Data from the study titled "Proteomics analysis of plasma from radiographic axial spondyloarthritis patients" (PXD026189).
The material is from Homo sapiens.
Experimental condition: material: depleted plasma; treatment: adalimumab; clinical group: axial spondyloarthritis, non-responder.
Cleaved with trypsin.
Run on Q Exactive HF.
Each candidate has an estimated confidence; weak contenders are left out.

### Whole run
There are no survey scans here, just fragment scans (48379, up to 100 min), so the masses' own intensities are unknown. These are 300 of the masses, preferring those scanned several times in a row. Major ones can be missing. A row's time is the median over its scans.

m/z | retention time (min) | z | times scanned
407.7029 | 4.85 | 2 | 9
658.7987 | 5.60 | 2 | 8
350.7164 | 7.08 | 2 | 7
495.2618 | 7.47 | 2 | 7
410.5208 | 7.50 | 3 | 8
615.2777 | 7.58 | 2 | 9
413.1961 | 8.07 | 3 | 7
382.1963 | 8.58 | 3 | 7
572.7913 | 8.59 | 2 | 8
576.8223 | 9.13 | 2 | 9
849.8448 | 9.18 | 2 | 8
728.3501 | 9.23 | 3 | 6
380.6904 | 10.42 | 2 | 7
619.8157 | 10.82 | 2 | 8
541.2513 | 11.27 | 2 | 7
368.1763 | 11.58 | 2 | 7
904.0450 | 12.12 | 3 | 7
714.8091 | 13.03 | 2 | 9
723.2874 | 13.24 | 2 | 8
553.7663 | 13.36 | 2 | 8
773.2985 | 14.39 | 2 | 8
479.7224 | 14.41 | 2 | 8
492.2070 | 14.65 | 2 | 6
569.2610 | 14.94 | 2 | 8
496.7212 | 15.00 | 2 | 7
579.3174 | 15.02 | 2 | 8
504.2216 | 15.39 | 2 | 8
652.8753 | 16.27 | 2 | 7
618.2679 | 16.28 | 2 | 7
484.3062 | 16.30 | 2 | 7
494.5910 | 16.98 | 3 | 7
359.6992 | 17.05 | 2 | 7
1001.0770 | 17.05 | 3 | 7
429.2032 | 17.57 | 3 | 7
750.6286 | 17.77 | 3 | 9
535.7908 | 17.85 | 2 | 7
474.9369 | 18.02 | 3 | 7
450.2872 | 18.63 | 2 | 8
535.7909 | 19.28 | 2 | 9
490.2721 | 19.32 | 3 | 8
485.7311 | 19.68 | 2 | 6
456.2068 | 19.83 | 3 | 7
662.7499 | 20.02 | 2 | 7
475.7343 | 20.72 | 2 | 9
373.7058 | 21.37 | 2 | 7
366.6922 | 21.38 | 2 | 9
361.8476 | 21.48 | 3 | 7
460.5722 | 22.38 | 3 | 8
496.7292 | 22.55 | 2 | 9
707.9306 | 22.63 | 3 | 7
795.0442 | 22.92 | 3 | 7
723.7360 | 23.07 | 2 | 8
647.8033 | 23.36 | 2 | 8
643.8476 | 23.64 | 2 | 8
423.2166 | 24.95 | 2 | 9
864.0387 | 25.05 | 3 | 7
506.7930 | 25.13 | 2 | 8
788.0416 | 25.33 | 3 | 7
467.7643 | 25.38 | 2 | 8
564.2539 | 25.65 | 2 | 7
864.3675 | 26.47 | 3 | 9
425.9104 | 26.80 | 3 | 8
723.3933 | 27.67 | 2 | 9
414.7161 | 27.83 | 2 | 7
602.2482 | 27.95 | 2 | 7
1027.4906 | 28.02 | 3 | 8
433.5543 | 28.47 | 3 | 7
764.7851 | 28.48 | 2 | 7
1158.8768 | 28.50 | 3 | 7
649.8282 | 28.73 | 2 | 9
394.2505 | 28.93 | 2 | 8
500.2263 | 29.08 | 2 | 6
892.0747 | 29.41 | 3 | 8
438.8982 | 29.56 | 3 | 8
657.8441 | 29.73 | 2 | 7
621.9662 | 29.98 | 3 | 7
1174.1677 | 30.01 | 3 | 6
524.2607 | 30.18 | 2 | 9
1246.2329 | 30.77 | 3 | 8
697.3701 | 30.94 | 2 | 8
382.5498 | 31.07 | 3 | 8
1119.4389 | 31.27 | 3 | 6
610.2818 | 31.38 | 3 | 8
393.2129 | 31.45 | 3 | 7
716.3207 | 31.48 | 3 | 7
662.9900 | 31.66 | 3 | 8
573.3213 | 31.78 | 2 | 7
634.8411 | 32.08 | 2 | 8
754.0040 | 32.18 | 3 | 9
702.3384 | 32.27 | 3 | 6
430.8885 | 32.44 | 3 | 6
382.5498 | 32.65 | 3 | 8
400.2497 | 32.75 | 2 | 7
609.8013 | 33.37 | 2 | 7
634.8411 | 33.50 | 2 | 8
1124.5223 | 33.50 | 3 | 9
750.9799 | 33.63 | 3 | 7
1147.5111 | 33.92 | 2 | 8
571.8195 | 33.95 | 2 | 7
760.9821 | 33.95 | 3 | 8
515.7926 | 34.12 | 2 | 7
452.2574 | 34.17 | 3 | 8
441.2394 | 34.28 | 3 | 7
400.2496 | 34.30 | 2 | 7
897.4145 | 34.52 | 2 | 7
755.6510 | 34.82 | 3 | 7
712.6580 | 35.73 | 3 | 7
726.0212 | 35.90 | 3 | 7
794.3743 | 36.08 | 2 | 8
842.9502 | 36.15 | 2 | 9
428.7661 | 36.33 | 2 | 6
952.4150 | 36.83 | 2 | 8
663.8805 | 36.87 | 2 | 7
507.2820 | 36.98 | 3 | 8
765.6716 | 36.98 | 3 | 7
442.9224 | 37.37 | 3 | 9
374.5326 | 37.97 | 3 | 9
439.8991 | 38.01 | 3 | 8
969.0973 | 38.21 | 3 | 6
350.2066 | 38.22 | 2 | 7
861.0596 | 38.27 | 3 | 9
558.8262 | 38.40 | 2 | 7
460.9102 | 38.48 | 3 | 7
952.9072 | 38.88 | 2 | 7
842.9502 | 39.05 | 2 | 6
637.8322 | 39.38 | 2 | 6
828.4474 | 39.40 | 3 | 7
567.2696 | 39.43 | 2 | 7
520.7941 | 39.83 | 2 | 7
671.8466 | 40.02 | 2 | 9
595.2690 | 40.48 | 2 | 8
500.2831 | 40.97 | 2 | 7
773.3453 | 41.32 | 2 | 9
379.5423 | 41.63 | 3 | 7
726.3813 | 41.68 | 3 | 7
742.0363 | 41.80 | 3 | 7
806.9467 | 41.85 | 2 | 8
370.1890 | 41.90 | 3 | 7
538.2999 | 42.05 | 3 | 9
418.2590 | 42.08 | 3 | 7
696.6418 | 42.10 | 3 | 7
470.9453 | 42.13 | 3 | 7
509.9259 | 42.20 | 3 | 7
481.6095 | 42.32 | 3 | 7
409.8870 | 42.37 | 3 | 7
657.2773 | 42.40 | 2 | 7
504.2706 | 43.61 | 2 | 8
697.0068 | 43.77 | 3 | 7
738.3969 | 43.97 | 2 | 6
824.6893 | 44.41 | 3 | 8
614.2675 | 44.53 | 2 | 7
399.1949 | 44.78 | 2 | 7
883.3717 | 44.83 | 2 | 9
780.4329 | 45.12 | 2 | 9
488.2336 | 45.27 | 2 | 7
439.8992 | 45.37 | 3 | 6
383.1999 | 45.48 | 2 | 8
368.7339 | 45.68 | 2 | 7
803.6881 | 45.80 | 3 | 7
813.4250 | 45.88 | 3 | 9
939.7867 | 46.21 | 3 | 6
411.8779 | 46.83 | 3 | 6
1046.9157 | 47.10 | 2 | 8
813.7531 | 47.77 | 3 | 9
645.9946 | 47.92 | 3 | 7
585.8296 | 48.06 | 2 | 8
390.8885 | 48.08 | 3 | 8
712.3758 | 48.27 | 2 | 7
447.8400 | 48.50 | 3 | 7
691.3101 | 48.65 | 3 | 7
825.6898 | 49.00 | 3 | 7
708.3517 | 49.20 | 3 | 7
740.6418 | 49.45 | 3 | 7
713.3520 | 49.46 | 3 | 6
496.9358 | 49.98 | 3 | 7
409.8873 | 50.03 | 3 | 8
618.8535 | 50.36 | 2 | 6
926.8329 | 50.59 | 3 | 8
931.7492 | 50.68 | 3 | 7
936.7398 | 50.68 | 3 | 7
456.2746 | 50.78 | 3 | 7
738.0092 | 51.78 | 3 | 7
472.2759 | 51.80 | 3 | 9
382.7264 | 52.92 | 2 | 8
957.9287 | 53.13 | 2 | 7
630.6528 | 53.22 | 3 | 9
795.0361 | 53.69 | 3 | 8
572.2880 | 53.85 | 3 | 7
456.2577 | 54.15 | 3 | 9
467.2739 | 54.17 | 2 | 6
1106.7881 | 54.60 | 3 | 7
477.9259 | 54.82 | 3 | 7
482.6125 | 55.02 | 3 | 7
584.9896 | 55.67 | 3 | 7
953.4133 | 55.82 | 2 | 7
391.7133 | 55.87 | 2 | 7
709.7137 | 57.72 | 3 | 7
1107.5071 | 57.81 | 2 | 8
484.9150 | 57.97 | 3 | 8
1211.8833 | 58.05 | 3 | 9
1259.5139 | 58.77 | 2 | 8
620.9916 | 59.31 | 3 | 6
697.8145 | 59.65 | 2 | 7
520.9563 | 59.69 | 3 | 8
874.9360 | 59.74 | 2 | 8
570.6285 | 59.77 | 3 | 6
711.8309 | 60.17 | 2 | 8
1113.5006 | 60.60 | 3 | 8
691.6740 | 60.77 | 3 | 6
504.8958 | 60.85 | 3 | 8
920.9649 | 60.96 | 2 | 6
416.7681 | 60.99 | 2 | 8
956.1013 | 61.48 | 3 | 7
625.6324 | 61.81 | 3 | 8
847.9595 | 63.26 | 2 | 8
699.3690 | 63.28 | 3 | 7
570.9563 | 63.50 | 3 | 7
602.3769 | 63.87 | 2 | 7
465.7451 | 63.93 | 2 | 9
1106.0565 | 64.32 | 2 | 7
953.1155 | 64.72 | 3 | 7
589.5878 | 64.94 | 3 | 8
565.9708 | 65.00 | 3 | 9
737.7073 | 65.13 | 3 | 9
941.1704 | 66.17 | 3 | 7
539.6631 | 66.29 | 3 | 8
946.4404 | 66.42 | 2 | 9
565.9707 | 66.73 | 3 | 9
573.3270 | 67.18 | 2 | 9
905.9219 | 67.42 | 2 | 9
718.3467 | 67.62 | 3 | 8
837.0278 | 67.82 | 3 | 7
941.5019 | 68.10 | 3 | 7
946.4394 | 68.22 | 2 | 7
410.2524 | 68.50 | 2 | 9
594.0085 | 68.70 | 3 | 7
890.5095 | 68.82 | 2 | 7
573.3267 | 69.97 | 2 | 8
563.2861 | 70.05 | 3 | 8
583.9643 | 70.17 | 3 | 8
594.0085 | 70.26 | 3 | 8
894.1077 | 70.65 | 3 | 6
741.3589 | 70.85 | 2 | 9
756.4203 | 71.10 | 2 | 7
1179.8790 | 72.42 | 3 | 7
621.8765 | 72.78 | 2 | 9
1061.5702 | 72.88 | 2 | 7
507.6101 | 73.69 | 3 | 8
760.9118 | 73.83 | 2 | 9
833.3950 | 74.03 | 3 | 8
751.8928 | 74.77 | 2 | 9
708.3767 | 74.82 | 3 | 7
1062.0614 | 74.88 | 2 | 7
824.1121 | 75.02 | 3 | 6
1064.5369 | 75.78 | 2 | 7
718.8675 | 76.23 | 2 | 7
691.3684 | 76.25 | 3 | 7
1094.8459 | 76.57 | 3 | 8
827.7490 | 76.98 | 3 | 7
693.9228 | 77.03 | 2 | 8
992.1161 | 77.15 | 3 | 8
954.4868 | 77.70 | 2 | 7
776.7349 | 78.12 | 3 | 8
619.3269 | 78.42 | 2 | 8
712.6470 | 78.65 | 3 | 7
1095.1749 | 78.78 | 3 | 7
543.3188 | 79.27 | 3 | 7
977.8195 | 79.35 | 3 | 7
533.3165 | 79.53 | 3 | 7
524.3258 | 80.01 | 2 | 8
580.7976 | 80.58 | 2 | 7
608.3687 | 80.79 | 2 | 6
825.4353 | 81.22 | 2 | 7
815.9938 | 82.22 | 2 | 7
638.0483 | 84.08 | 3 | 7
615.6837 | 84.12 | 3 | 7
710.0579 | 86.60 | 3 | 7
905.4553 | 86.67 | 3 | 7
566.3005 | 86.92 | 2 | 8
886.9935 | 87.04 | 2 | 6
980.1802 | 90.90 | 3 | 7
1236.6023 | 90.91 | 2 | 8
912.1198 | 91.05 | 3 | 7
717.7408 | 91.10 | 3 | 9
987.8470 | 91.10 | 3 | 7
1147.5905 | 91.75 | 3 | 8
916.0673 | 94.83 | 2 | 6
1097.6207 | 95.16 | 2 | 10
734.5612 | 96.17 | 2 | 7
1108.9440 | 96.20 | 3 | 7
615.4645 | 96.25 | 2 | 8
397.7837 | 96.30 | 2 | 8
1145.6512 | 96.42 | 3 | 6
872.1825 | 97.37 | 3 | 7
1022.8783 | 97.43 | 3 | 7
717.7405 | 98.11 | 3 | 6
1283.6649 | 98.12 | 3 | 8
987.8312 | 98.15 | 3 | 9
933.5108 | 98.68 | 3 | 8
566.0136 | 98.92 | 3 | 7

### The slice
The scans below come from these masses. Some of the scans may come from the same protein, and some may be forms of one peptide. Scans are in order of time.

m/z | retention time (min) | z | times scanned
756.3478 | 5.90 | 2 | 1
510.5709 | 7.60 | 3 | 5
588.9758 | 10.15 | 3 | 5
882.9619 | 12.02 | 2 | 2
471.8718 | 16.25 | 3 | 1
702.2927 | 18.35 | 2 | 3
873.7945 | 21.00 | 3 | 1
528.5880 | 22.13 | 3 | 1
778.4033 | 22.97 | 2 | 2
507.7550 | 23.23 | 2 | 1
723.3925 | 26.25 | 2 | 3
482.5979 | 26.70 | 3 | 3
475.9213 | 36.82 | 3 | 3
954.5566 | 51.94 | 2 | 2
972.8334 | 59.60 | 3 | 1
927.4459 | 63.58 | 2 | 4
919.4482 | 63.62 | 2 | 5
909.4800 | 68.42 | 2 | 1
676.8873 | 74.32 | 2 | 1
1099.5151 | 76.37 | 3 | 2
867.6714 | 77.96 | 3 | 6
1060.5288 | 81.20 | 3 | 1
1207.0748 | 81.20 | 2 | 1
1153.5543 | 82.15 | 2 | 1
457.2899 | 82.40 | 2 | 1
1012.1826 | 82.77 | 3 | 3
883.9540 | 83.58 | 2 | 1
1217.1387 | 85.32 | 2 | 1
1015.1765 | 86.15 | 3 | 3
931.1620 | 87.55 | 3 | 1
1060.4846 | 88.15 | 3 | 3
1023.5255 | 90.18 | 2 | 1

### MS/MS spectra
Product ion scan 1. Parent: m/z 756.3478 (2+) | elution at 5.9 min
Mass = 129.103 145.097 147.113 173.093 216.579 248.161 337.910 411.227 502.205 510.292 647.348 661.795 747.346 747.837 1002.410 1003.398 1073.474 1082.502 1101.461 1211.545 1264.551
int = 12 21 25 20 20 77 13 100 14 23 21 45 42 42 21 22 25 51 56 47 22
Explained peaks: 129.103: y1-H2O, 145.097: a2, 147.113: y1, 173.093: b2, 248.161: y2, 411.227: y3, 510.292: y4, 647.348: y5, 661.795: y12-NH3++, 747.346: parent-H2O++, 747.837: parent-NH3++, 1002.410: b10, 1082.502: y10, 1211.545: y11
Candidate peptides:
1) TAQEGD(-18.01)HGSHVYTK (weak, 55%)
2) TAQEGDHGS(-18.01)HVYTK (very weak, 30%)
The site of the modification is ambiguous.
From: Alpha-2-macroglobulin (A2M, P01023)

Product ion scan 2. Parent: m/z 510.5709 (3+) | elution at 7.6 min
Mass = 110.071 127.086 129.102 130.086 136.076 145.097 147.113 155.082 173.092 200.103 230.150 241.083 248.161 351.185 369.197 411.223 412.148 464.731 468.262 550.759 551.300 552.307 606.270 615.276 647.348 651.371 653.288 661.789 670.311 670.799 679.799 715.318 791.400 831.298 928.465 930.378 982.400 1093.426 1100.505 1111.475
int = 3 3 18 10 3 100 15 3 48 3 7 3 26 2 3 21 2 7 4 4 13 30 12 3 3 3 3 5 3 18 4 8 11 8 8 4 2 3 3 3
Explained peaks: 110.071: immonium H, 129.102: y1-H2O, 130.086: y1-NH3, 136.076: immonium Y, 145.097: a2, 147.113: y1, 155.082: b2-H2O, 173.092: b2, 200.103: internal AQ, 230.150: y2-H2O, 248.161: y2, 411.223: y3, 464.731: y8++, 550.759: y10++, 606.270: y11-H2O++, 615.276: y11++, 647.348: y5, 670.311: y12-H2O++, 670.799: y12-NH3++, 791.400: y7, 928.465: y8, 1100.505: y10
Candidate peptides:
1) TAQEGDHGSHVYTK (very strong, 99%)
From: Alpha-2-macroglobulin (A2M, P01023)

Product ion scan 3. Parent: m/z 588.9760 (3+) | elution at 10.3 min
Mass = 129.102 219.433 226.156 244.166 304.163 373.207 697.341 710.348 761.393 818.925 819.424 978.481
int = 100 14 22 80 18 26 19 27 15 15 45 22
Explained peaks: 129.102: y1-H2O, 226.156: y2-H2O, 244.166: y2, 697.341: b11++, 761.393: b12++, 818.925: y13++
Candidate peptides:
1) KDNSVHW(+15.99)ERPQKPK (very weak, 35%)
From: Alpha-2-macroglobulin (A2M, P01023), if the peptide is right

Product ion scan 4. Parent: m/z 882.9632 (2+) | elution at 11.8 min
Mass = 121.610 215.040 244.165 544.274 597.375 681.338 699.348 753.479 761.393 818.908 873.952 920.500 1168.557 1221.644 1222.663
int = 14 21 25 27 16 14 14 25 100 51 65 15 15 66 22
Explained peaks: 244.165: y2, 544.274: b5, 597.375: y5, 681.338: b6, 753.479: y6, 761.393: b12++, 818.908: y13++, 873.952: parent-H2O++, 1168.557: b9, 1221.644: y9
Candidate peptides:
1) KDNSVHW(+15.99)ERPQKPK (weak, 40%)
From: Alpha-2-macroglobulin (A2M, P01023), if the peptide is right

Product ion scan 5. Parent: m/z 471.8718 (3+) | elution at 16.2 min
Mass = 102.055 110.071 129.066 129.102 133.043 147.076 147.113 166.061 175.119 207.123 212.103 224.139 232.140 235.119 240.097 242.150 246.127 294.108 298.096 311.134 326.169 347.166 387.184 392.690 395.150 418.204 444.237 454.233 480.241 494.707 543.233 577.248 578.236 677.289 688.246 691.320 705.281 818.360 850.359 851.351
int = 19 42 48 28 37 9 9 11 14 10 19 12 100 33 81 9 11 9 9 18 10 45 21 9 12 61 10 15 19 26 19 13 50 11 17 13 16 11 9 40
Explained peaks: 102.055: a1, 110.071: immonium H, 133.043: immonium C(cam), 175.119: y1, 207.123: internal PH-CO, 232.140: y2, 235.119: internal PH, 240.097: b2-H2O, 298.096: internal HC(+57.02), 311.134: b3-H2O, 347.166: y3, 395.150: internal PHC(+57.02), 418.204: y4, 494.707: y8++, 543.233: y9++, 578.236: y5, 691.320: y6, 705.281: b6-H2O, 818.360: b7-H2O, 851.351: y7
Candidate peptides:
1) EQAPHC(+57.02)IC(+57.02)AN(+0.98)GR (very strong, 99%)
From: Alpha-2-macroglobulin (A2M, P01023)

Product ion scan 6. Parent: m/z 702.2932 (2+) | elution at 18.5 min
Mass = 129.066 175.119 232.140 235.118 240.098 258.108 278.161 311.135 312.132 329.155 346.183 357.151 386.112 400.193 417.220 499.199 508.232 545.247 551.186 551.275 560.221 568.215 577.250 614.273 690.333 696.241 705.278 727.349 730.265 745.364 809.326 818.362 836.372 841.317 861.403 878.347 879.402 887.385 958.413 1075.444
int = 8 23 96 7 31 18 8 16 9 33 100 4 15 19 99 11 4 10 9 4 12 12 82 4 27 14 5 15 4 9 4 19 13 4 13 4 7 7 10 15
Against scan 5, the neutral mass is about 10.02 Da lighter. The peaks in common include scan 5's y1 and y2. Moved by the same mass: scan 5's y5 to 568.215.
Explained peaks: 175.119: y1, 232.140: y2, 235.118: internal PH, 240.098: b2-H2O, 258.108: b2, 311.135: b3-H2O, 329.155: y3-NH3, 346.183: y3, 400.193: y4-NH3, 417.220: y4, 508.232: internal PHC(+57.02)I, 545.247: b5-H2O, 551.186: y5-NH3, 568.215: y5, 705.278: b6-H2O, 730.265: internal PHC(+57.02)IC(+47.98)A, 818.362: b7-H2O, 836.372: b7, 1075.444: y9
Candidate peptides:
1) EQAPHC(+57.02)IC(+47.98)ANGR (strong, 90%)
From: Alpha-2-macroglobulin (A2M, P01023)

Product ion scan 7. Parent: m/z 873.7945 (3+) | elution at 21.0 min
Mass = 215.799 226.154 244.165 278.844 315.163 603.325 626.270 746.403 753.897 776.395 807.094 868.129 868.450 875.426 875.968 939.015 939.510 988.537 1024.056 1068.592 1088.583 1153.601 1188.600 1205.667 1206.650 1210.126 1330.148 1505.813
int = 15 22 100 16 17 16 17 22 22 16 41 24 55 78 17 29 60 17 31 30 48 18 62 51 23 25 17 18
Explained peaks: 226.154: y2-H2O, 244.165: y2, 315.163: b3, 603.325: y9++, 626.270: b6-H2O, 776.395: b14++, 868.129: parent-NH3+++, 939.015: y15++, 939.510: y15++ M+1, 988.537: y16++, 1024.056: y17++, 1068.592: y8, 1088.583: y18++, 1188.600: b20++, 1205.667: y9, 1210.126: y20++, 1505.813: y12
Candidate peptides:
1) SLNEEAVKKDNSVHWERPQKPK (strong, 90%)
From: Alpha-2-macroglobulin (A2M, P01023)

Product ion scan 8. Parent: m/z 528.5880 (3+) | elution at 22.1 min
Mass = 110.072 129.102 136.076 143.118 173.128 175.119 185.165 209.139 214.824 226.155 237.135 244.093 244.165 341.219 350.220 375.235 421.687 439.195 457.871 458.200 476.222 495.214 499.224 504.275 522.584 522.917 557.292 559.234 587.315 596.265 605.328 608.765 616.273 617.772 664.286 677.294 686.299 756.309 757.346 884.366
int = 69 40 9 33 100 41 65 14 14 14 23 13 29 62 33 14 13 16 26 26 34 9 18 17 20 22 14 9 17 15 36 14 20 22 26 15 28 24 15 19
Explained peaks: 110.072: immonium H, 175.119: y1, 185.165: a2, 209.139: internal VH-CO, 237.135: internal VH, 350.220: b3, 375.235: y3, 421.687: b7++, 457.871: y11+++, 476.222: y8-NH3++, 504.275: y4, 522.584: parent-H2O+++, 522.917: parent-NH3+++, 559.234: y9-H2O++, 587.315: y5-H2O, 596.265: b10-H2O++, 605.328: y5, 608.765: y10-H2O++, 616.273: b5, 617.772: y10++, 677.294: y11-H2O++, 686.299: y11++
Candidate peptides:
1) LVHVEEPHTETVR and a calcium ion in place of two protons (+37.947 Da), position not fixed by the fragments (strong, 90%)
From: Alpha-2-macroglobulin (A2M, P01023)

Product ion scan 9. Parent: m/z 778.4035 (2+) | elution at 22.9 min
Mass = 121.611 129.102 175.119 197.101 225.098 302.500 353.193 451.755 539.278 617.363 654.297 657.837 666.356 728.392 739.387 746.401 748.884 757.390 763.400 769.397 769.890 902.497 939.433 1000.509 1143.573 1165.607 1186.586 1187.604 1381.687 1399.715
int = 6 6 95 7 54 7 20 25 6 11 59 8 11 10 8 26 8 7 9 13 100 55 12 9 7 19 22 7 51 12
Explained peaks: 175.119: y1, 197.101: a2, 225.098: b2, 353.193: b3, 451.755: y7++, 539.278: b4, 617.363: y5, 654.297: b5, 657.837: y10-NH3++, 666.356: y10++, 728.392: y6-H2O, 746.401: y6, 769.397: parent-H2O++, 769.890: parent-NH3++, 902.497: y7, 939.433: b7, 1000.509: y8-NH3, 1165.607: b9, 1186.586: y9-NH3, 1381.687: b11
Candidate peptides:
1) SHKWDRELISER (very strong, 99%)
From: Hemopexin (HPX, P02790)

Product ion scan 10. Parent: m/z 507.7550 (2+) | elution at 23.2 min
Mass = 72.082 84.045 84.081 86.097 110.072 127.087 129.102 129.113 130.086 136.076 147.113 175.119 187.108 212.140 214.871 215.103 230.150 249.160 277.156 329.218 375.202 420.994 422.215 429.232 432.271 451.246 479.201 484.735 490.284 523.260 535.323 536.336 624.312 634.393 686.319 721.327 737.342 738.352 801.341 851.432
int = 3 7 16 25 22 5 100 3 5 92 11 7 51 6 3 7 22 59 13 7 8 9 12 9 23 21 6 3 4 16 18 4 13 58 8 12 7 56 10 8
Explained peaks: 84.045: immonium Q-NH3, 86.097: immonium L/I, 129.113: immonium R, 136.076: immonium Y, 175.119: y1, 249.160: a2, 277.156: b2, 523.260: y4, 624.312: y5, 721.327: y6-NH3, 738.352: y6, 851.432: y7
Candidate peptides:
1) YLNTGYQR (very strong, 99%)
From: Alpha-2-macroglobulin (A2M, P01023)

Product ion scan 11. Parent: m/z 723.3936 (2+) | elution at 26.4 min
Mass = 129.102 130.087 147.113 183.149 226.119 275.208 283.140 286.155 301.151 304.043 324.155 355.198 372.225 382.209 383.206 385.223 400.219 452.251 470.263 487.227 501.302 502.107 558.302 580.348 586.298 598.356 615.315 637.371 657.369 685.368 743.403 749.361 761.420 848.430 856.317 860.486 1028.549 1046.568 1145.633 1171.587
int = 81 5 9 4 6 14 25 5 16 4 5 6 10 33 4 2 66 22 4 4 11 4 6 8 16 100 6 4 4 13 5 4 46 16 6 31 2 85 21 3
Explained peaks: 129.102: y1-H2O, 130.087: y1-NH3, 147.113: y1, 275.208: y2, 283.140: b3-H2O, 286.155: internal VW, 301.151: b3, 324.155: internal PPE, 355.198: internal PEK, 372.225: a4, 382.209: b4-H2O, 385.223: internal VWV, 400.219: b4, 452.251: internal PPEK, 501.302: y4, 558.302: a5, 580.348: y5-H2O, 586.298: b5, 598.356: y5, 637.371: y10++, 657.369: a6, 685.368: b6, 743.403: y6-H2O, 761.420: y6, 848.430: b7, 860.486: y7, 1028.549: y8-H2O, 1046.568: y8, 1145.633: y9, 1171.587: b10
Candidate peptides:
1) GDKVWVYPPEKK (very strong, 99%)
From: Hemopexin (HPX, P02790)

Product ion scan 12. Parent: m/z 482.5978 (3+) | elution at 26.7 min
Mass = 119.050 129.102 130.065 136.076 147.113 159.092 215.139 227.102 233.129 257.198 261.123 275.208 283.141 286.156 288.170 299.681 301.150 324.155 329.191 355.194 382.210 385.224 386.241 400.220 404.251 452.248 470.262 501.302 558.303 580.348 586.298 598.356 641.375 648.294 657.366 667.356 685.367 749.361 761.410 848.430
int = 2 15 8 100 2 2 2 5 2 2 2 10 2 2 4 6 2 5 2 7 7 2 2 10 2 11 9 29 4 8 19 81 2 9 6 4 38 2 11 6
Same neutral mass as scan 11, in a different charge state and at about the same time. The peaks in common include that scan's b4, b5, b6, b7, y1, y2, y4 and y5.
Explained peaks: 129.102: y1-H2O, 136.076: immonium Y, 147.113: y1, 159.092: immonium W, 227.102: internal PE, 233.129: internal YP-CO, 257.198: y2-H2O, 261.123: internal YP, 275.208: y2, 283.141: b3-H2O, 286.156: internal VW, 299.681: y5++, 301.150: b3, 324.155: internal PPE, 382.210: b4-H2O, 385.224: internal VWV, 386.241: y3-H2O, 400.220: b4, 404.251: y3, 452.248: internal PPEK, 501.302: y4, 558.303: a5, 580.348: y5-H2O, 586.298: b5, 598.356: y5, 667.356: b6-H2O, 685.367: b6, 848.430: b7
Candidate peptides:
1) GDKVWVYPPEKK (very strong, 99%)
From: Hemopexin (HPX, P02790)

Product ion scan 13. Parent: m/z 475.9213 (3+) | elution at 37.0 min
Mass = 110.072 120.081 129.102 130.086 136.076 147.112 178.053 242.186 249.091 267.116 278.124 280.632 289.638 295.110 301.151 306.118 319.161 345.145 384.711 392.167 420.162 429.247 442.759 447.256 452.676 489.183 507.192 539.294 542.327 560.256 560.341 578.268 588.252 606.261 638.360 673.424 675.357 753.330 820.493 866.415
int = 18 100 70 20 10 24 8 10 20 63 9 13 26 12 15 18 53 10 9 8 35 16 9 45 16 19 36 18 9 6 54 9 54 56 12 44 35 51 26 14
Explained peaks: 110.072: immonium H, 120.081: immonium F, 129.102: y1-H2O, 130.086: y1-NH3, 147.112: y1, 242.186: internal IK, 278.124: a3, 301.151: y3-H2O, 306.118: b3, 319.161: y3, 392.167: a4, 420.162: b4, 429.247: y4-H2O, 447.256: y4, 489.183: b5-H2O, 507.192: b5, 542.327: y5-H2O, 560.341: y5, 578.268: a6, 588.252: b6-H2O, 606.261: b6, 673.424: y6, 753.330: b7, 820.493: y7, 866.415: b8
Candidate peptides:
1) (-17.03)-QGHNSVFLIKGDK (very strong, 99%)
From: Hemopexin (HPX, P02790)

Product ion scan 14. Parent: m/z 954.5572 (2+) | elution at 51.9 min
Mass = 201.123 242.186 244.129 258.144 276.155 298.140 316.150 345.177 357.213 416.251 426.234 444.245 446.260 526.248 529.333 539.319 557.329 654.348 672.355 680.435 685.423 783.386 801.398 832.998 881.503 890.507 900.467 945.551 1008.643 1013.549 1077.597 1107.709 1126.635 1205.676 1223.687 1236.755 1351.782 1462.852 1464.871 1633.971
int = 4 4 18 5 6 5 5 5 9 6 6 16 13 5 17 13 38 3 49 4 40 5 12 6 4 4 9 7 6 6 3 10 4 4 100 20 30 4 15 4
Explained peaks: 201.123: internal TV, 242.186: internal IK, 244.129: b2, 258.144: y2-H2O, 276.155: y2, 298.140: internal DTV-H2O, 316.150: internal DTV, 345.177: b3, 416.251: a4, 426.234: b4-H2O, 444.245: b4, 446.260: y4, 526.248: internal PEGLE, 529.333: a5, 539.319: b5-H2O, 557.329: b5, 654.348: y6-H2O, 672.355: y6, 685.423: b6, 783.386: y7-H2O, 801.398: y7, 832.998: y15++, 881.503: b16++, 890.507: y16++, 900.467: y8, 945.551: parent-H2O++, 1008.643: b9, 1013.549: y9, 1107.709: b10, 1126.635: y10, 1205.676: y11-H2O, 1223.687: y11, 1236.755: b11, 1351.782: y12, 1462.852: b13, 1464.871: y13
Candidate peptides:
1) KDTVIKPLLVEPEGLEK (very strong, 99%)
From: Alpha-2-macroglobulin (A2M, P01023)

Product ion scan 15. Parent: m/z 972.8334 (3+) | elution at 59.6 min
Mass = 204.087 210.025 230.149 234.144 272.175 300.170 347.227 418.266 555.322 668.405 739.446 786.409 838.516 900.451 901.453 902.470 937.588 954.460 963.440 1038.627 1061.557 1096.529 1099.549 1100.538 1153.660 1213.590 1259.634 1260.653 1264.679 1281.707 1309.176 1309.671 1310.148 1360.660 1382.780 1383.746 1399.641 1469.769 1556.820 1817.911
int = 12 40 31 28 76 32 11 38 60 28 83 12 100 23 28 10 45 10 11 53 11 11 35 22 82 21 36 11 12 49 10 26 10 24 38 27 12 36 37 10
Explained peaks: 230.149: internal TK, 234.144: y2, 272.175: a2, 300.170: b2, 347.227: y3, 418.266: y4, 555.322: y5, 668.405: y6, 739.446: y7, 786.409: b6, 838.516: y8, 900.451: b7, 937.588: y9, 954.460: b8-NH3, 1038.627: y10, 1099.549: b9, 1153.660: y11, 1213.590: b11, 1264.679: y12-NH3, 1281.707: y12, 1309.176: y25++, 1309.671: y25++ M+1, 1360.660: b12, 1382.780: y13, 1469.769: y14, 1556.820: y15, 1817.911: y18
Candidate peptides:
1) WITKQQ(+0.98)NAQGGFSSTQDTVVALHALSK (weak, 45%)
2) WITKQ(+0.98)QNAQGGFSSTQDTVVALHALSK (weak, 40%)
3) WITKQQN(+0.98)AQGGFSSTQDTVVALHALSK (very weak, 10%)
The site of the modification is ambiguous.
From: Alpha-2-macroglobulin (A2M, P01023)

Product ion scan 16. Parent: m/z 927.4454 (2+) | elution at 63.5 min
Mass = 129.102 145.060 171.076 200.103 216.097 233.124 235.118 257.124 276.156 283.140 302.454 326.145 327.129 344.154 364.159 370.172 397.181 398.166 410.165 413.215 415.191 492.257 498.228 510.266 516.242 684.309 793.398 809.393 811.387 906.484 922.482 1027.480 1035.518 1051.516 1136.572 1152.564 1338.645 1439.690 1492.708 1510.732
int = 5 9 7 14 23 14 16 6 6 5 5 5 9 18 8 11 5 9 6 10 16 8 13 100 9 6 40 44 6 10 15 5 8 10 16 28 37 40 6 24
Explained peaks: 129.102: y1-H2O, 145.060: b2, 200.103: internal AQ, 216.097: b3, 235.118: internal PH, 257.124: internal GAQ, 276.156: y2, 326.145: b4-H2O, 327.129: b4-NH3, 344.154: b4, 364.159: internal PHE, 397.181: b5-H2O, 398.166: b5-NH3, 413.215: y3, 415.191: b5, 492.257: y4-H2O, 498.228: b6-H2O, 510.266: y4, 516.242: b6, 684.309: b7-H2O, 809.393: y6, 811.387: y13-NH3++, 922.482: y7, 1027.480: b10-H2O, 1051.516: y8, 1152.564: y9, 1338.645: y10, 1439.690: y11, 1492.708: y12-H2O, 1510.732: y12
Candidate peptides:
1) SGAQATWTELPW(+15.99)PHEK (moderate, 65%)
2) SGAQATWTELP(+15.99)WPHEK (very weak, 5%)
The site of the modification is ambiguous.
From: Hemopexin (HPX, P02790), if the peptide is right

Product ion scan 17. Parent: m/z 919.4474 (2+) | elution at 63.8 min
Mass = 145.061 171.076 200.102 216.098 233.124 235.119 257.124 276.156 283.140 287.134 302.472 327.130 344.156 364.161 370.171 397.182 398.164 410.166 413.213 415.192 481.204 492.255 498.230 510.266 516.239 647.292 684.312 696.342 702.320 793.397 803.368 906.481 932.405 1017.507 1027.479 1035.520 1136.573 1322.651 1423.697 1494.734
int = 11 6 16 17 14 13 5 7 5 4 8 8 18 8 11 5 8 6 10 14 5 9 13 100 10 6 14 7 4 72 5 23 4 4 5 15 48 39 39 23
Explained peaks: 145.061: b2, 200.102: internal AQ, 216.098: b3, 235.119: internal PH, 257.124: internal GAQ, 276.156: y2, 327.130: b4-NH3, 344.156: b4, 364.161: internal PHE, 397.182: b5-H2O, 398.164: b5-NH3, 413.213: y3, 415.192: b5, 492.255: y4-H2O, 498.230: b6-H2O, 510.266: y4, 516.239: b6, 647.292: internal PWPHE, 684.312: b7-H2O, 696.342: y5, 702.320: b7, 793.397: y6, 803.368: b8, 906.481: y7, 932.405: b9, 1017.507: y8-H2O, 1027.479: b10-H2O, 1035.520: y8, 1136.573: y9, 1322.651: y10, 1423.697: y11, 1494.734: y12
Candidate peptides:
1) SGAQATWTELPWPHEK (very strong, 99%)
From: Hemopexin (HPX, P02790)

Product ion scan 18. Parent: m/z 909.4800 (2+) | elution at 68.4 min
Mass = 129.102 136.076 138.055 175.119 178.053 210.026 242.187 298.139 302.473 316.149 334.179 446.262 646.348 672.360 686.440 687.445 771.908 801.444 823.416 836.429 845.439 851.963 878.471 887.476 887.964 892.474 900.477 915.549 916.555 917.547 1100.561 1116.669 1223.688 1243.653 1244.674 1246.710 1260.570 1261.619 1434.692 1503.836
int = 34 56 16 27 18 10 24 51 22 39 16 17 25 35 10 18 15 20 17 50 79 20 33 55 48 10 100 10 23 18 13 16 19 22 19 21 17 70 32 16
Compared with scan 14, this peptide measures about 90.15 Da lighter. Shared peaks include that scan's y4 and y6. Moved by the same mass, divided by the ion's charge: that scan's b16++ to 836.429 (b15++ here), y12 to 1261.619 (y11 here).
Explained peaks: 129.102: y1-H2O, 298.139: b3-H2O, 316.149: b3, 446.262: y4, 672.360: y6, 771.908: b14++, 801.444: y14++, 836.429: b15++, 851.963: y15++, 900.477: parent-H2O++, 1243.653: b11, 1261.619: y11
Candidate peptides:
1) DTVIKPLLVEPEGLEK with a calcium ion in place of two protons (+37.947 Da); the site is not settled (strong, 90%)
From: Alpha-2-macroglobulin (A2M, P01023)

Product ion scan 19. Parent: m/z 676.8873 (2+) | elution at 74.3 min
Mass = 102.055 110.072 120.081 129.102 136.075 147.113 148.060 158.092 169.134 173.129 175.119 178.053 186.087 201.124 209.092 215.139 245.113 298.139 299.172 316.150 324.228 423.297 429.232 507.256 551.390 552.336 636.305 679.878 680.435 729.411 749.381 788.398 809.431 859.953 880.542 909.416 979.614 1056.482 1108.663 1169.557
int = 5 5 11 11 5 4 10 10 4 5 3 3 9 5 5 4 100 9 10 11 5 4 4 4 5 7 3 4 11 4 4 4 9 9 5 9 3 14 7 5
Explained peaks: 102.055: immonium E, 148.060: y1, 173.129: internal TV-CO, 201.124: internal TV, 245.113: y2, 298.139: b3-H2O, 316.150: b3, 324.228: internal PLL, 423.297: internal PLLV, 429.232: b4, 552.336: internal PLLVE, 880.542: b8, 979.614: b9, 1108.663: b10
Candidate peptides:
1) DTVIKPLLVEPE (very strong, 99%)
From: Alpha-2-macroglobulin (A2M, P01023)

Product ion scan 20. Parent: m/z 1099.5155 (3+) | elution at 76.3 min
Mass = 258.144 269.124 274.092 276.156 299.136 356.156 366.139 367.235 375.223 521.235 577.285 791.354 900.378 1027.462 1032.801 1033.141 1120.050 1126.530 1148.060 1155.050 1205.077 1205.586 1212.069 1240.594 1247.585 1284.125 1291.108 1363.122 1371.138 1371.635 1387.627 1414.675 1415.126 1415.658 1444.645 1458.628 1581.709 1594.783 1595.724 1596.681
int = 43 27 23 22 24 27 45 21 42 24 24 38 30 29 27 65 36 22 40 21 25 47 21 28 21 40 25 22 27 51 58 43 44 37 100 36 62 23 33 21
Explained peaks: -
Candidate peptides: no confident match

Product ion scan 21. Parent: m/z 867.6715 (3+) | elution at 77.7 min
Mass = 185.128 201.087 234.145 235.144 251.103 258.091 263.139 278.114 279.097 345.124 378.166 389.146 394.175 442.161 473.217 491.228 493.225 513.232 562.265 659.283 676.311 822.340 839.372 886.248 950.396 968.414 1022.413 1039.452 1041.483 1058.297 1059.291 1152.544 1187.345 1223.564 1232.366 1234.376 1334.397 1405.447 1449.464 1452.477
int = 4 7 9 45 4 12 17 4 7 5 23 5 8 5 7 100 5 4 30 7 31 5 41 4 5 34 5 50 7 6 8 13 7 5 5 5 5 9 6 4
Explained peaks: 185.128: internal AI, 201.087: internal AE, 234.145: y2, 235.144: a2, 251.103: internal YD-CO, 258.091: internal PC(+57.02), 263.139: b2, 278.114: internal YN, 279.097: internal YD, 345.124: internal PC(+57.02)S, 378.166: b3, 394.175: y3, 442.161: internal YDY, 473.217: y4-H2O, 491.228: y4, 562.265: y5, 659.283: y6-NH3, 676.311: y6, 822.340: y7-NH3, 839.372: y7, 886.248: b6, 950.396: y8-H2O, 968.414: y8, 1039.452: y9, 1152.544: y10, 1223.564: y11, 1449.464: b11
Candidate peptides:
1) VYDYYETDEFAIAEYNAPC(+57.02)SK and an iron(III) ion in place of three protons (+52.911 Da), position not fixed by the fragments (strong, 90%)
From: Alpha-2-macroglobulin (A2M, P01023)

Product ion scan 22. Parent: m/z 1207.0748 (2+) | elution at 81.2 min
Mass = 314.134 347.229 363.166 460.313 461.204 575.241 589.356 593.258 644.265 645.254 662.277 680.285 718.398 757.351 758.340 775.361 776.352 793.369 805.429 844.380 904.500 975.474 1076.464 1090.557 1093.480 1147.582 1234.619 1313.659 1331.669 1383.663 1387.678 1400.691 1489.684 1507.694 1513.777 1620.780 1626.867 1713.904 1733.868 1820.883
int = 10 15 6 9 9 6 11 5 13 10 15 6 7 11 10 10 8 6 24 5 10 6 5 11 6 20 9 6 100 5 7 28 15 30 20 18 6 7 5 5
Explained peaks: 314.134: b3-H2O, 347.229: y3, 363.166: internal TFN, 460.313: y4, 461.204: b4-H2O, 575.241: b5-H2O, 589.356: y5, 593.258: b5, 662.277: b6-H2O, 680.285: b6, 718.398: y6, 775.361: b7-H2O, 776.352: b7-NH3, 793.369: b7, 805.429: y7, 904.500: y8, 1090.557: y10, 1147.582: y11, 1234.619: y12, 1489.684: y14-H2O, 1507.694: y14, 1620.780: y15, 1733.868: y16, 1820.883: y17
Candidate peptides:
1) ETTFNSLLC(+57.02)P(+15.99)SGGEVSEELSLK (weak, 60%)
From: Alpha-2-macroglobulin (A2M, P01023), if the peptide is right

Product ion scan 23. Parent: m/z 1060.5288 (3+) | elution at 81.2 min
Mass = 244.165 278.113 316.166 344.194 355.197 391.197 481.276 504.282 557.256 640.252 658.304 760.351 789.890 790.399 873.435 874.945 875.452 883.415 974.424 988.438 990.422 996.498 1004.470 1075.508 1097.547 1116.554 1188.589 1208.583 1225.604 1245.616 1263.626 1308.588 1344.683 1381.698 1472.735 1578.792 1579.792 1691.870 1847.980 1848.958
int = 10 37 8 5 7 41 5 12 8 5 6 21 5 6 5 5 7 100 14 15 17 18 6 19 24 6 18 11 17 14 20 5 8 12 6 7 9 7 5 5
Explained peaks: 244.165: y2, 278.113: b2, 316.166: internal PFA, 355.197: y3-H2O, 391.197: b3, 504.282: b4, 658.304: y11-NH3++, 760.351: internal PEKEEF, 789.890: b13++, 874.945: b15++, 875.452: b15++ M+1, 990.422: y8, 1116.554: b9, 1225.604: y21++, 1245.616: b10-H2O, 1263.626: b10, 1578.792: b13, 1579.792: b13 M+1, 1691.870: b14, 1847.980: b16
Candidate peptides:
1) YNILPEKEEFPFALGVQTLP(+15.99)QTC(+57.02)DEPK (very weak, 35%)
From: Alpha-2-macroglobulin (A2M, P01023), if the peptide is right

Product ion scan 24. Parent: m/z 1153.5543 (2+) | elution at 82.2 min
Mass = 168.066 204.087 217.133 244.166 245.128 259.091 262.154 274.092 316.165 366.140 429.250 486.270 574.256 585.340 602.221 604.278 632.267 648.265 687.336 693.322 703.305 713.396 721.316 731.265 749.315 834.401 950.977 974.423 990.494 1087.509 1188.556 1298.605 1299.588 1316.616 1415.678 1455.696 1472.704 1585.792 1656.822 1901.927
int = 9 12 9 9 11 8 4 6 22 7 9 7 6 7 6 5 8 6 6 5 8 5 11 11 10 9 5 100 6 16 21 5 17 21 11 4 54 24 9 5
Explained peaks: 217.133: internal FP-CO, 244.166: y2, 245.128: internal FP, 259.091: b2, 316.165: internal PFA, 429.250: internal PFAL, 486.270: internal PFALG, 585.340: internal PFALGV, 602.221: internal PQTC(+57.02)D, 632.267: b5-H2O, 648.265: y5, 693.322: a6, 703.305: b6-H2O, 721.316: b6, 731.265: internal PQTC(+57.02)DE, 749.315: y6, 834.401: b7, 950.977: y17++, 974.423: y8, 990.494: b9, 1087.509: y9, 1188.556: y10, 1298.605: y11-H2O, 1299.588: y11-NH3, 1316.616: y11, 1415.678: y12, 1472.704: y13, 1585.792: y14, 1656.822: y15
Candidate peptides:
1) EEFPFALGVQTLPQTC(+57.02)DEPK (very strong, 99%)
From: Alpha-2-macroglobulin (A2M, P01023)

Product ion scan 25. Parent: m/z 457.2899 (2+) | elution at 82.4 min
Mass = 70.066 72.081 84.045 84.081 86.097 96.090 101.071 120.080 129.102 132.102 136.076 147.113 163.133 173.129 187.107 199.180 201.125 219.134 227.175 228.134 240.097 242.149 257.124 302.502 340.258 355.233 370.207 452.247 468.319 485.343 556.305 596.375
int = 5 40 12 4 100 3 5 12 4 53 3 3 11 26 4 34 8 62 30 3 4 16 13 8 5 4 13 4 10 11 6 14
Explained peaks: 72.081: immonium V, 84.045: immonium Q-NH3, 86.097: immonium L/I, 101.071: immonium Q, 132.102: y1, 187.107: internal VS, 199.180: a2, 201.125: y2-H2O, 219.134: y2, 227.175: b2, 228.134: internal QV, 242.149: internal LQ, 257.124: internal QQ, 340.258: b3, 355.233: internal LLQ, 370.207: internal LQQ, 468.319: b4, 556.305: y5-H2O, 596.375: b5
Candidate peptides:
1) LLLQQVSL (very strong, 99%)
From: Alpha-2-macroglobulin (A2M, P01023)

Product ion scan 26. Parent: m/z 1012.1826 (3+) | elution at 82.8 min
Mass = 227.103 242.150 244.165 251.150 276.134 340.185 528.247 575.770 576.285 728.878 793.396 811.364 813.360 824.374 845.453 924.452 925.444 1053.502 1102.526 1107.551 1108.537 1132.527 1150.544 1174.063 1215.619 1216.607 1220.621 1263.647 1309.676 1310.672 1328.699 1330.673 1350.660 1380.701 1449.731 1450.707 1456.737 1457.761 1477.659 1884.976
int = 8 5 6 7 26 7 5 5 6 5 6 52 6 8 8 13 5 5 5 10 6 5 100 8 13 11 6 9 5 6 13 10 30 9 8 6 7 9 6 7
Explained peaks: 227.103: internal PE, 242.150: internal LQ, 276.134: b2, 340.185: internal LPE, 528.247: y4, 575.770: y10++, 728.878: b12++, 793.396: b13++, 811.364: y7, 924.452: y8, 1053.502: y9, 1102.526: b9, 1132.527: y10-H2O, 1150.544: y10, 1215.619: b10, 1263.647: y11, 1310.672: b11-H2O, 1328.699: b11, 1330.673: y23++, 1350.660: y12, 1449.731: y13, 1456.737: b12, 1884.976: b16
Candidate peptides:
1) FQVDN(+0.98)NNRLLLQQ(+0.98)VSLPELPGEYSMK (very weak, 30%)
2) FQVDNNN(+0.98)RLLLQQ(+0.98)VSLPELPGEYSMK (very weak, 25%)
3) FQVDNN(+0.98)NRLLLQQ(+0.98)VSLPELPGEYSMK (very weak, 20%)
4) FQVDN(+0.98)NNRLLLQQVSLPELPGEYSMK with an M+1 precursor (very weak, 10%)
From: Alpha-2-macroglobulin (A2M, P01023)

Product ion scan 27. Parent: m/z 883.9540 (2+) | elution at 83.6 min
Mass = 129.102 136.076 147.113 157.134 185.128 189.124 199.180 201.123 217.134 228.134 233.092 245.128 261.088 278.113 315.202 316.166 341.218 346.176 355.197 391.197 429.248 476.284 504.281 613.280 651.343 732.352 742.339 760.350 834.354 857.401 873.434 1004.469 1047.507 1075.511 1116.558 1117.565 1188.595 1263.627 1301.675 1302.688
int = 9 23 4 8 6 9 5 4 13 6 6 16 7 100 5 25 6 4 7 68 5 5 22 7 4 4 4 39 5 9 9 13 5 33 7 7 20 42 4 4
Explained peaks: 136.076: immonium Y, 157.134: internal AL-CO, 185.128: internal AL, 189.124: y2, 217.134: internal FP-CO, 228.134: internal NI, 245.128: internal FP, 261.088: b2-NH3, 278.113: b2, 316.166: internal PFA, 341.218: internal NIL, 355.197: internal PEK, 391.197: b3, 429.248: internal PFAL, 476.284: a4, 504.281: b4, 613.280: internal PEKEE, 651.343: y6, 760.350: internal PEKEEF, 1116.558: b9, 1117.565: b9 M+1, 1263.627: b10
Candidate peptides:
1) YNILPEKEEFPFALG (strong, 90%)
From: Alpha-2-macroglobulin (A2M, P01023)

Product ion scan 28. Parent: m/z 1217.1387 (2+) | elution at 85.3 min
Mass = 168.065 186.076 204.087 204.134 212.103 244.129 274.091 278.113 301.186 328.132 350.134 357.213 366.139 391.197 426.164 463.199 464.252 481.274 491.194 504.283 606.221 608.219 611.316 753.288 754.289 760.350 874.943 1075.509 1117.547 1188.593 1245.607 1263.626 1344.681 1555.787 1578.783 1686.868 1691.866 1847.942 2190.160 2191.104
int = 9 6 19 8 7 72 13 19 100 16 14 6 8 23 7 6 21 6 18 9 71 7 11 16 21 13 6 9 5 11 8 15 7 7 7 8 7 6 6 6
Relative to scan 27, this peptide measures about 666.37 Da heavier. Shared peaks include scan 27's b2, b3, b4 and b10.
Explained peaks: 244.129: y2, 278.113: b2, 357.213: y3, 391.197: b3, 504.283: b4, 760.350: internal PEKEEF, 874.943: b15++, 1245.607: b10-H2O, 1263.626: b10, 1578.783: b13, 1686.868: y15-NH3, 1691.866: b14, 1847.942: b16, 2190.160: b19
Candidate peptides:
1) YNILPEKEEFPFALGVQTLPQ (very strong, 99%)
From: Alpha-2-macroglobulin (A2M, P01023)

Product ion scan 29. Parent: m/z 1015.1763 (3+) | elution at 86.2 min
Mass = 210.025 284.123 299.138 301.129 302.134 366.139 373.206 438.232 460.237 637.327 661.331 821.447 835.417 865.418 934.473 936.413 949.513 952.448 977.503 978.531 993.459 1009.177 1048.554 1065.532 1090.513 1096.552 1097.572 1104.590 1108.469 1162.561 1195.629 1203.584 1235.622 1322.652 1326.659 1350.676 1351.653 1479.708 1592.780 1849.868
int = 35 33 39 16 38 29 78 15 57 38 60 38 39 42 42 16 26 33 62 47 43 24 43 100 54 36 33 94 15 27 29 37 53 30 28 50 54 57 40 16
Explained peaks: 373.206: y3, 460.237: y4, 661.331: b5, 835.417: y7, 865.418: b7, 952.448: b8, 1065.532: b9, 1104.590: y10, 1235.622: y11, 1326.659: b23-H2O++, 1479.708: y13, 1592.780: y14, 1849.868: y16
Candidate peptides:
1) FRIEDGFSLKEQLQ(+0.98)DMGLVDLFSPEK with an M+1 precursor (strong, 85%)
From: Antithrombin-III (SERPINC1, P01008)

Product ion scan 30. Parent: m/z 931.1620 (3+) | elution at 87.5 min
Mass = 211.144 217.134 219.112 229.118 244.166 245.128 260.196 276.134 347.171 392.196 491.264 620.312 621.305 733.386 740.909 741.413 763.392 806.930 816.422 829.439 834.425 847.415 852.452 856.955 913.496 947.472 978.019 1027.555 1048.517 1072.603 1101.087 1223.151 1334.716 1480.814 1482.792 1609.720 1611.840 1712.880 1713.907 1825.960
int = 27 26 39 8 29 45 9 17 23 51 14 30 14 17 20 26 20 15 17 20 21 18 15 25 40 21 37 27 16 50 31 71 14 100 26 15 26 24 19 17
Explained peaks: 217.134: internal PF-CO, 219.112: b2, 229.118: internal VE, 245.128: internal PF, 260.196: y2, 276.134: internal FQ, 347.171: b3, 392.196: internal PFF, 491.264: internal PFFV, 740.909: y13++, 741.413: y13++ M+1, 856.955: y15++, 913.496: y16++, 978.019: y17++, 1027.555: y18++, 1101.087: y19++, 1223.151: y21++, 1480.814: y13, 1611.840: y14, 1712.880: y15
Candidate peptides:
1) AFQPFFVELTMPYSVIRGEAFTLK (strong, 90%)
From: Alpha-2-macroglobulin (A2M, P01023)

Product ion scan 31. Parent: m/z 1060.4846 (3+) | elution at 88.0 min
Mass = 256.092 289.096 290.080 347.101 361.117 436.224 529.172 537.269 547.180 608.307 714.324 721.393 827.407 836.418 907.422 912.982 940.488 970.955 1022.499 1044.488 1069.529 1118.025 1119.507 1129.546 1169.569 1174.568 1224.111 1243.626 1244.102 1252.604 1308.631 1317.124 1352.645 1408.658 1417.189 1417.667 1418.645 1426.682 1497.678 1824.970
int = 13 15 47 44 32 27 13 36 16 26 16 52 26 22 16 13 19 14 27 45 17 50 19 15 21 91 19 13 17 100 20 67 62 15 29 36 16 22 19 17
Explained peaks: 289.096: internal C(+57.02)Q, 290.080: internal EC(+57.02), 347.101: b3, 436.224: y4, 529.172: b5-NH3, 537.269: y5, 608.307: y6, 721.393: y7, 836.418: y8, 970.955: y16++, 1022.499: y9, 1044.488: y17++, 1118.025: y18++, 1169.569: y10, 1174.568: y19++, 1224.111: y20++, 1244.102: y21-NH3++, 1252.604: y21++, 1308.631: y22-NH3++, 1317.124: y22++, 1352.645: y23++
Candidate peptides:
1) GEC(+57.02)QAEGVLFFQGDREWFWDLATGTMK with an M+1 precursor (weak, 60%)
2) GEC(+57.02)Q(+0.98)AEGVLFFQGDREWFWDLATGTMK (very weak, 30%)
A deamidated peptide is hard to tell from a heavier isotope of the unmodified one.
From: Hemopexin (HPX, P02790)

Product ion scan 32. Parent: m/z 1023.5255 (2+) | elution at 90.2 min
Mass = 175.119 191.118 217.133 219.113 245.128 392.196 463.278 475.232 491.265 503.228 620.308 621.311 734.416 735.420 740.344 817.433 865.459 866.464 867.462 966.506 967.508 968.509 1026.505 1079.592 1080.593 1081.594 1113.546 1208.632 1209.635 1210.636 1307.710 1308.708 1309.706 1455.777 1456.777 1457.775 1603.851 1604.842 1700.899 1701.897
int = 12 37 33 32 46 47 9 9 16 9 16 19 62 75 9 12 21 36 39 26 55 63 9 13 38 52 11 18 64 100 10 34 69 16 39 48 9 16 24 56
Explained peaks: 175.119: y1, 191.118: a2, 219.113: b2, 734.416: y6, 865.459: y7, 966.506: y8, 1079.592: y9, 1208.632: y10, 1307.710: y11
Candidate peptides:
1) AFQ(+0.98)PFFVELTMPYSVIR (moderate, 70%)
2) AFQPFFVELTMPYSVIR with an M+1 precursor (very weak, 15%)
A deamidated peptide is hard to tell from a heavier isotope of the unmodified one.
From: Alpha-2-macroglobulin (A2M, P01023) (or a close relative)

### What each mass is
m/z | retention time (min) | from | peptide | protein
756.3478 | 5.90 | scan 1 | TAQEGD(-18.01)HGSHVYTK (site uncertain) | A2M
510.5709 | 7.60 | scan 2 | TAQEGDHGSHVYTK | A2M
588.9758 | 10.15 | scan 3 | KDNSVHW(+15.99)ERPQKPK (only a guess) | A2M, if the peptide is right
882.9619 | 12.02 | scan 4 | KDNSVHW(+15.99)ERPQKPK (only a guess) | A2M, if the peptide is right
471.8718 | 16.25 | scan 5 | EQAPHC(+57.02)IC(+57.02)AN(+0.98)GR | A2M
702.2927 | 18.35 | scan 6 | EQAPHC(+57.02)IC(+47.98)ANGR | A2M
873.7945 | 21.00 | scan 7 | SLNEEAVKKDNSVHWERPQKPK | A2M
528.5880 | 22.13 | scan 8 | LVHVEEPHTETVR with a calcium ion in place of two protons (+37.947 Da) (unlocalised) | A2M
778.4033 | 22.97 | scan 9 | SHKWDRELISER | HPX
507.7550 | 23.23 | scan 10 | YLNTGYQR | A2M
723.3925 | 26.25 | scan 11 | GDKVWVYPPEKK | HPX
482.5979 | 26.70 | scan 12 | GDKVWVYPPEKK | HPX
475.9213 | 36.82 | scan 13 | (-17.03)-QGHNSVFLIKGDK | HPX
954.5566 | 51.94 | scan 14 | KDTVIKPLLVEPEGLEK | A2M
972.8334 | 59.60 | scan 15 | WITKQQ(+0.98)NAQGGFSSTQDTVVALHALSK (site uncertain) | A2M
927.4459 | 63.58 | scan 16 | SGAQATWTELPW(+15.99)PHEK (uncertain) | HPX, if the peptide is right
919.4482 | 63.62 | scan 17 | SGAQATWTELPWPHEK | HPX
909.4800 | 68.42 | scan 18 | DTVIKPLLVEPEGLEK with a calcium ion in place of two protons (+37.947 Da); the site is not settled | A2M
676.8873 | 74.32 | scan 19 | DTVIKPLLVEPE | A2M
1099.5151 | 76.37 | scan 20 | unlabelled | -
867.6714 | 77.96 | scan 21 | VYDYYETDEFAIAEYNAPC(+57.02)SK with an iron(III) ion in place of three protons (+52.911 Da); the site is not settled | A2M
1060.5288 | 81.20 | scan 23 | YNILPEKEEFPFALGVQTLP(+15.99)QTC(+57.02)DEPK (only a guess) | A2M, if the peptide is right
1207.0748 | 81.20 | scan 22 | ETTFNSLLC(+57.02)P(+15.99)SGGEVSEELSLK (uncertain) | A2M, if the peptide is right
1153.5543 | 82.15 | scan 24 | EEFPFALGVQTLPQTC(+57.02)DEPK | A2M
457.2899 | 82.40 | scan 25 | LLLQQVSL | A2M
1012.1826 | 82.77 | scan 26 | FQVDN(+0.98)NNRLLLQQ(+0.98)VSLPELPGEYSMK (modification uncertain) | A2M
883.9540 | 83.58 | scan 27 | YNILPEKEEFPFALG | A2M
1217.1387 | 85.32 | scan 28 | YNILPEKEEFPFALGVQTLPQ | A2M
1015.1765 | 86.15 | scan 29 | FRIEDGFSLKEQLQ(+0.98)DMGLVDLFSPEK with an M+1 precursor | SERPINC1
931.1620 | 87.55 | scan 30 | AFQPFFVELTMPYSVIRGEAFTLK | A2M
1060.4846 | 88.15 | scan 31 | GEC(+57.02)QAEGVLFFQGDREWFWDLATGTMK with an M+1 precursor (uncertain) | HPX
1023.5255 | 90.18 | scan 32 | AFQ(+0.98)PFFVELTMPYSVIR (uncertain) | A2M (or a close relative)

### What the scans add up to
- Scans 1, 2, 5, 6, 7, 8, 10, 14, 15, 18, 19, 21, 24, 25, 26, 27, 28, 30 and 32: 17 peptides of Alpha-2-macroglobulin (A2M, P01023). These scans cover residues 720-732, 788-811, 842-853, 896-912, 1007-1014, 1134-1147, 1169-1190, 1237-1263, 1290-1315, 1330-1356 and 1449-1469 of its 1474 residues. 1 of the peptides could also come from a close relative. Scans 3, 4, 22 and 23 may belong here too.
- Scans 9, 11, 12, 13, 17 and 31: 5 peptides of Hemopexin (HPX, P02790). These scans cover residues 78-89, 103-124, 152-178 and 387-402 of its 462 residues. Scan 16 may belong here too.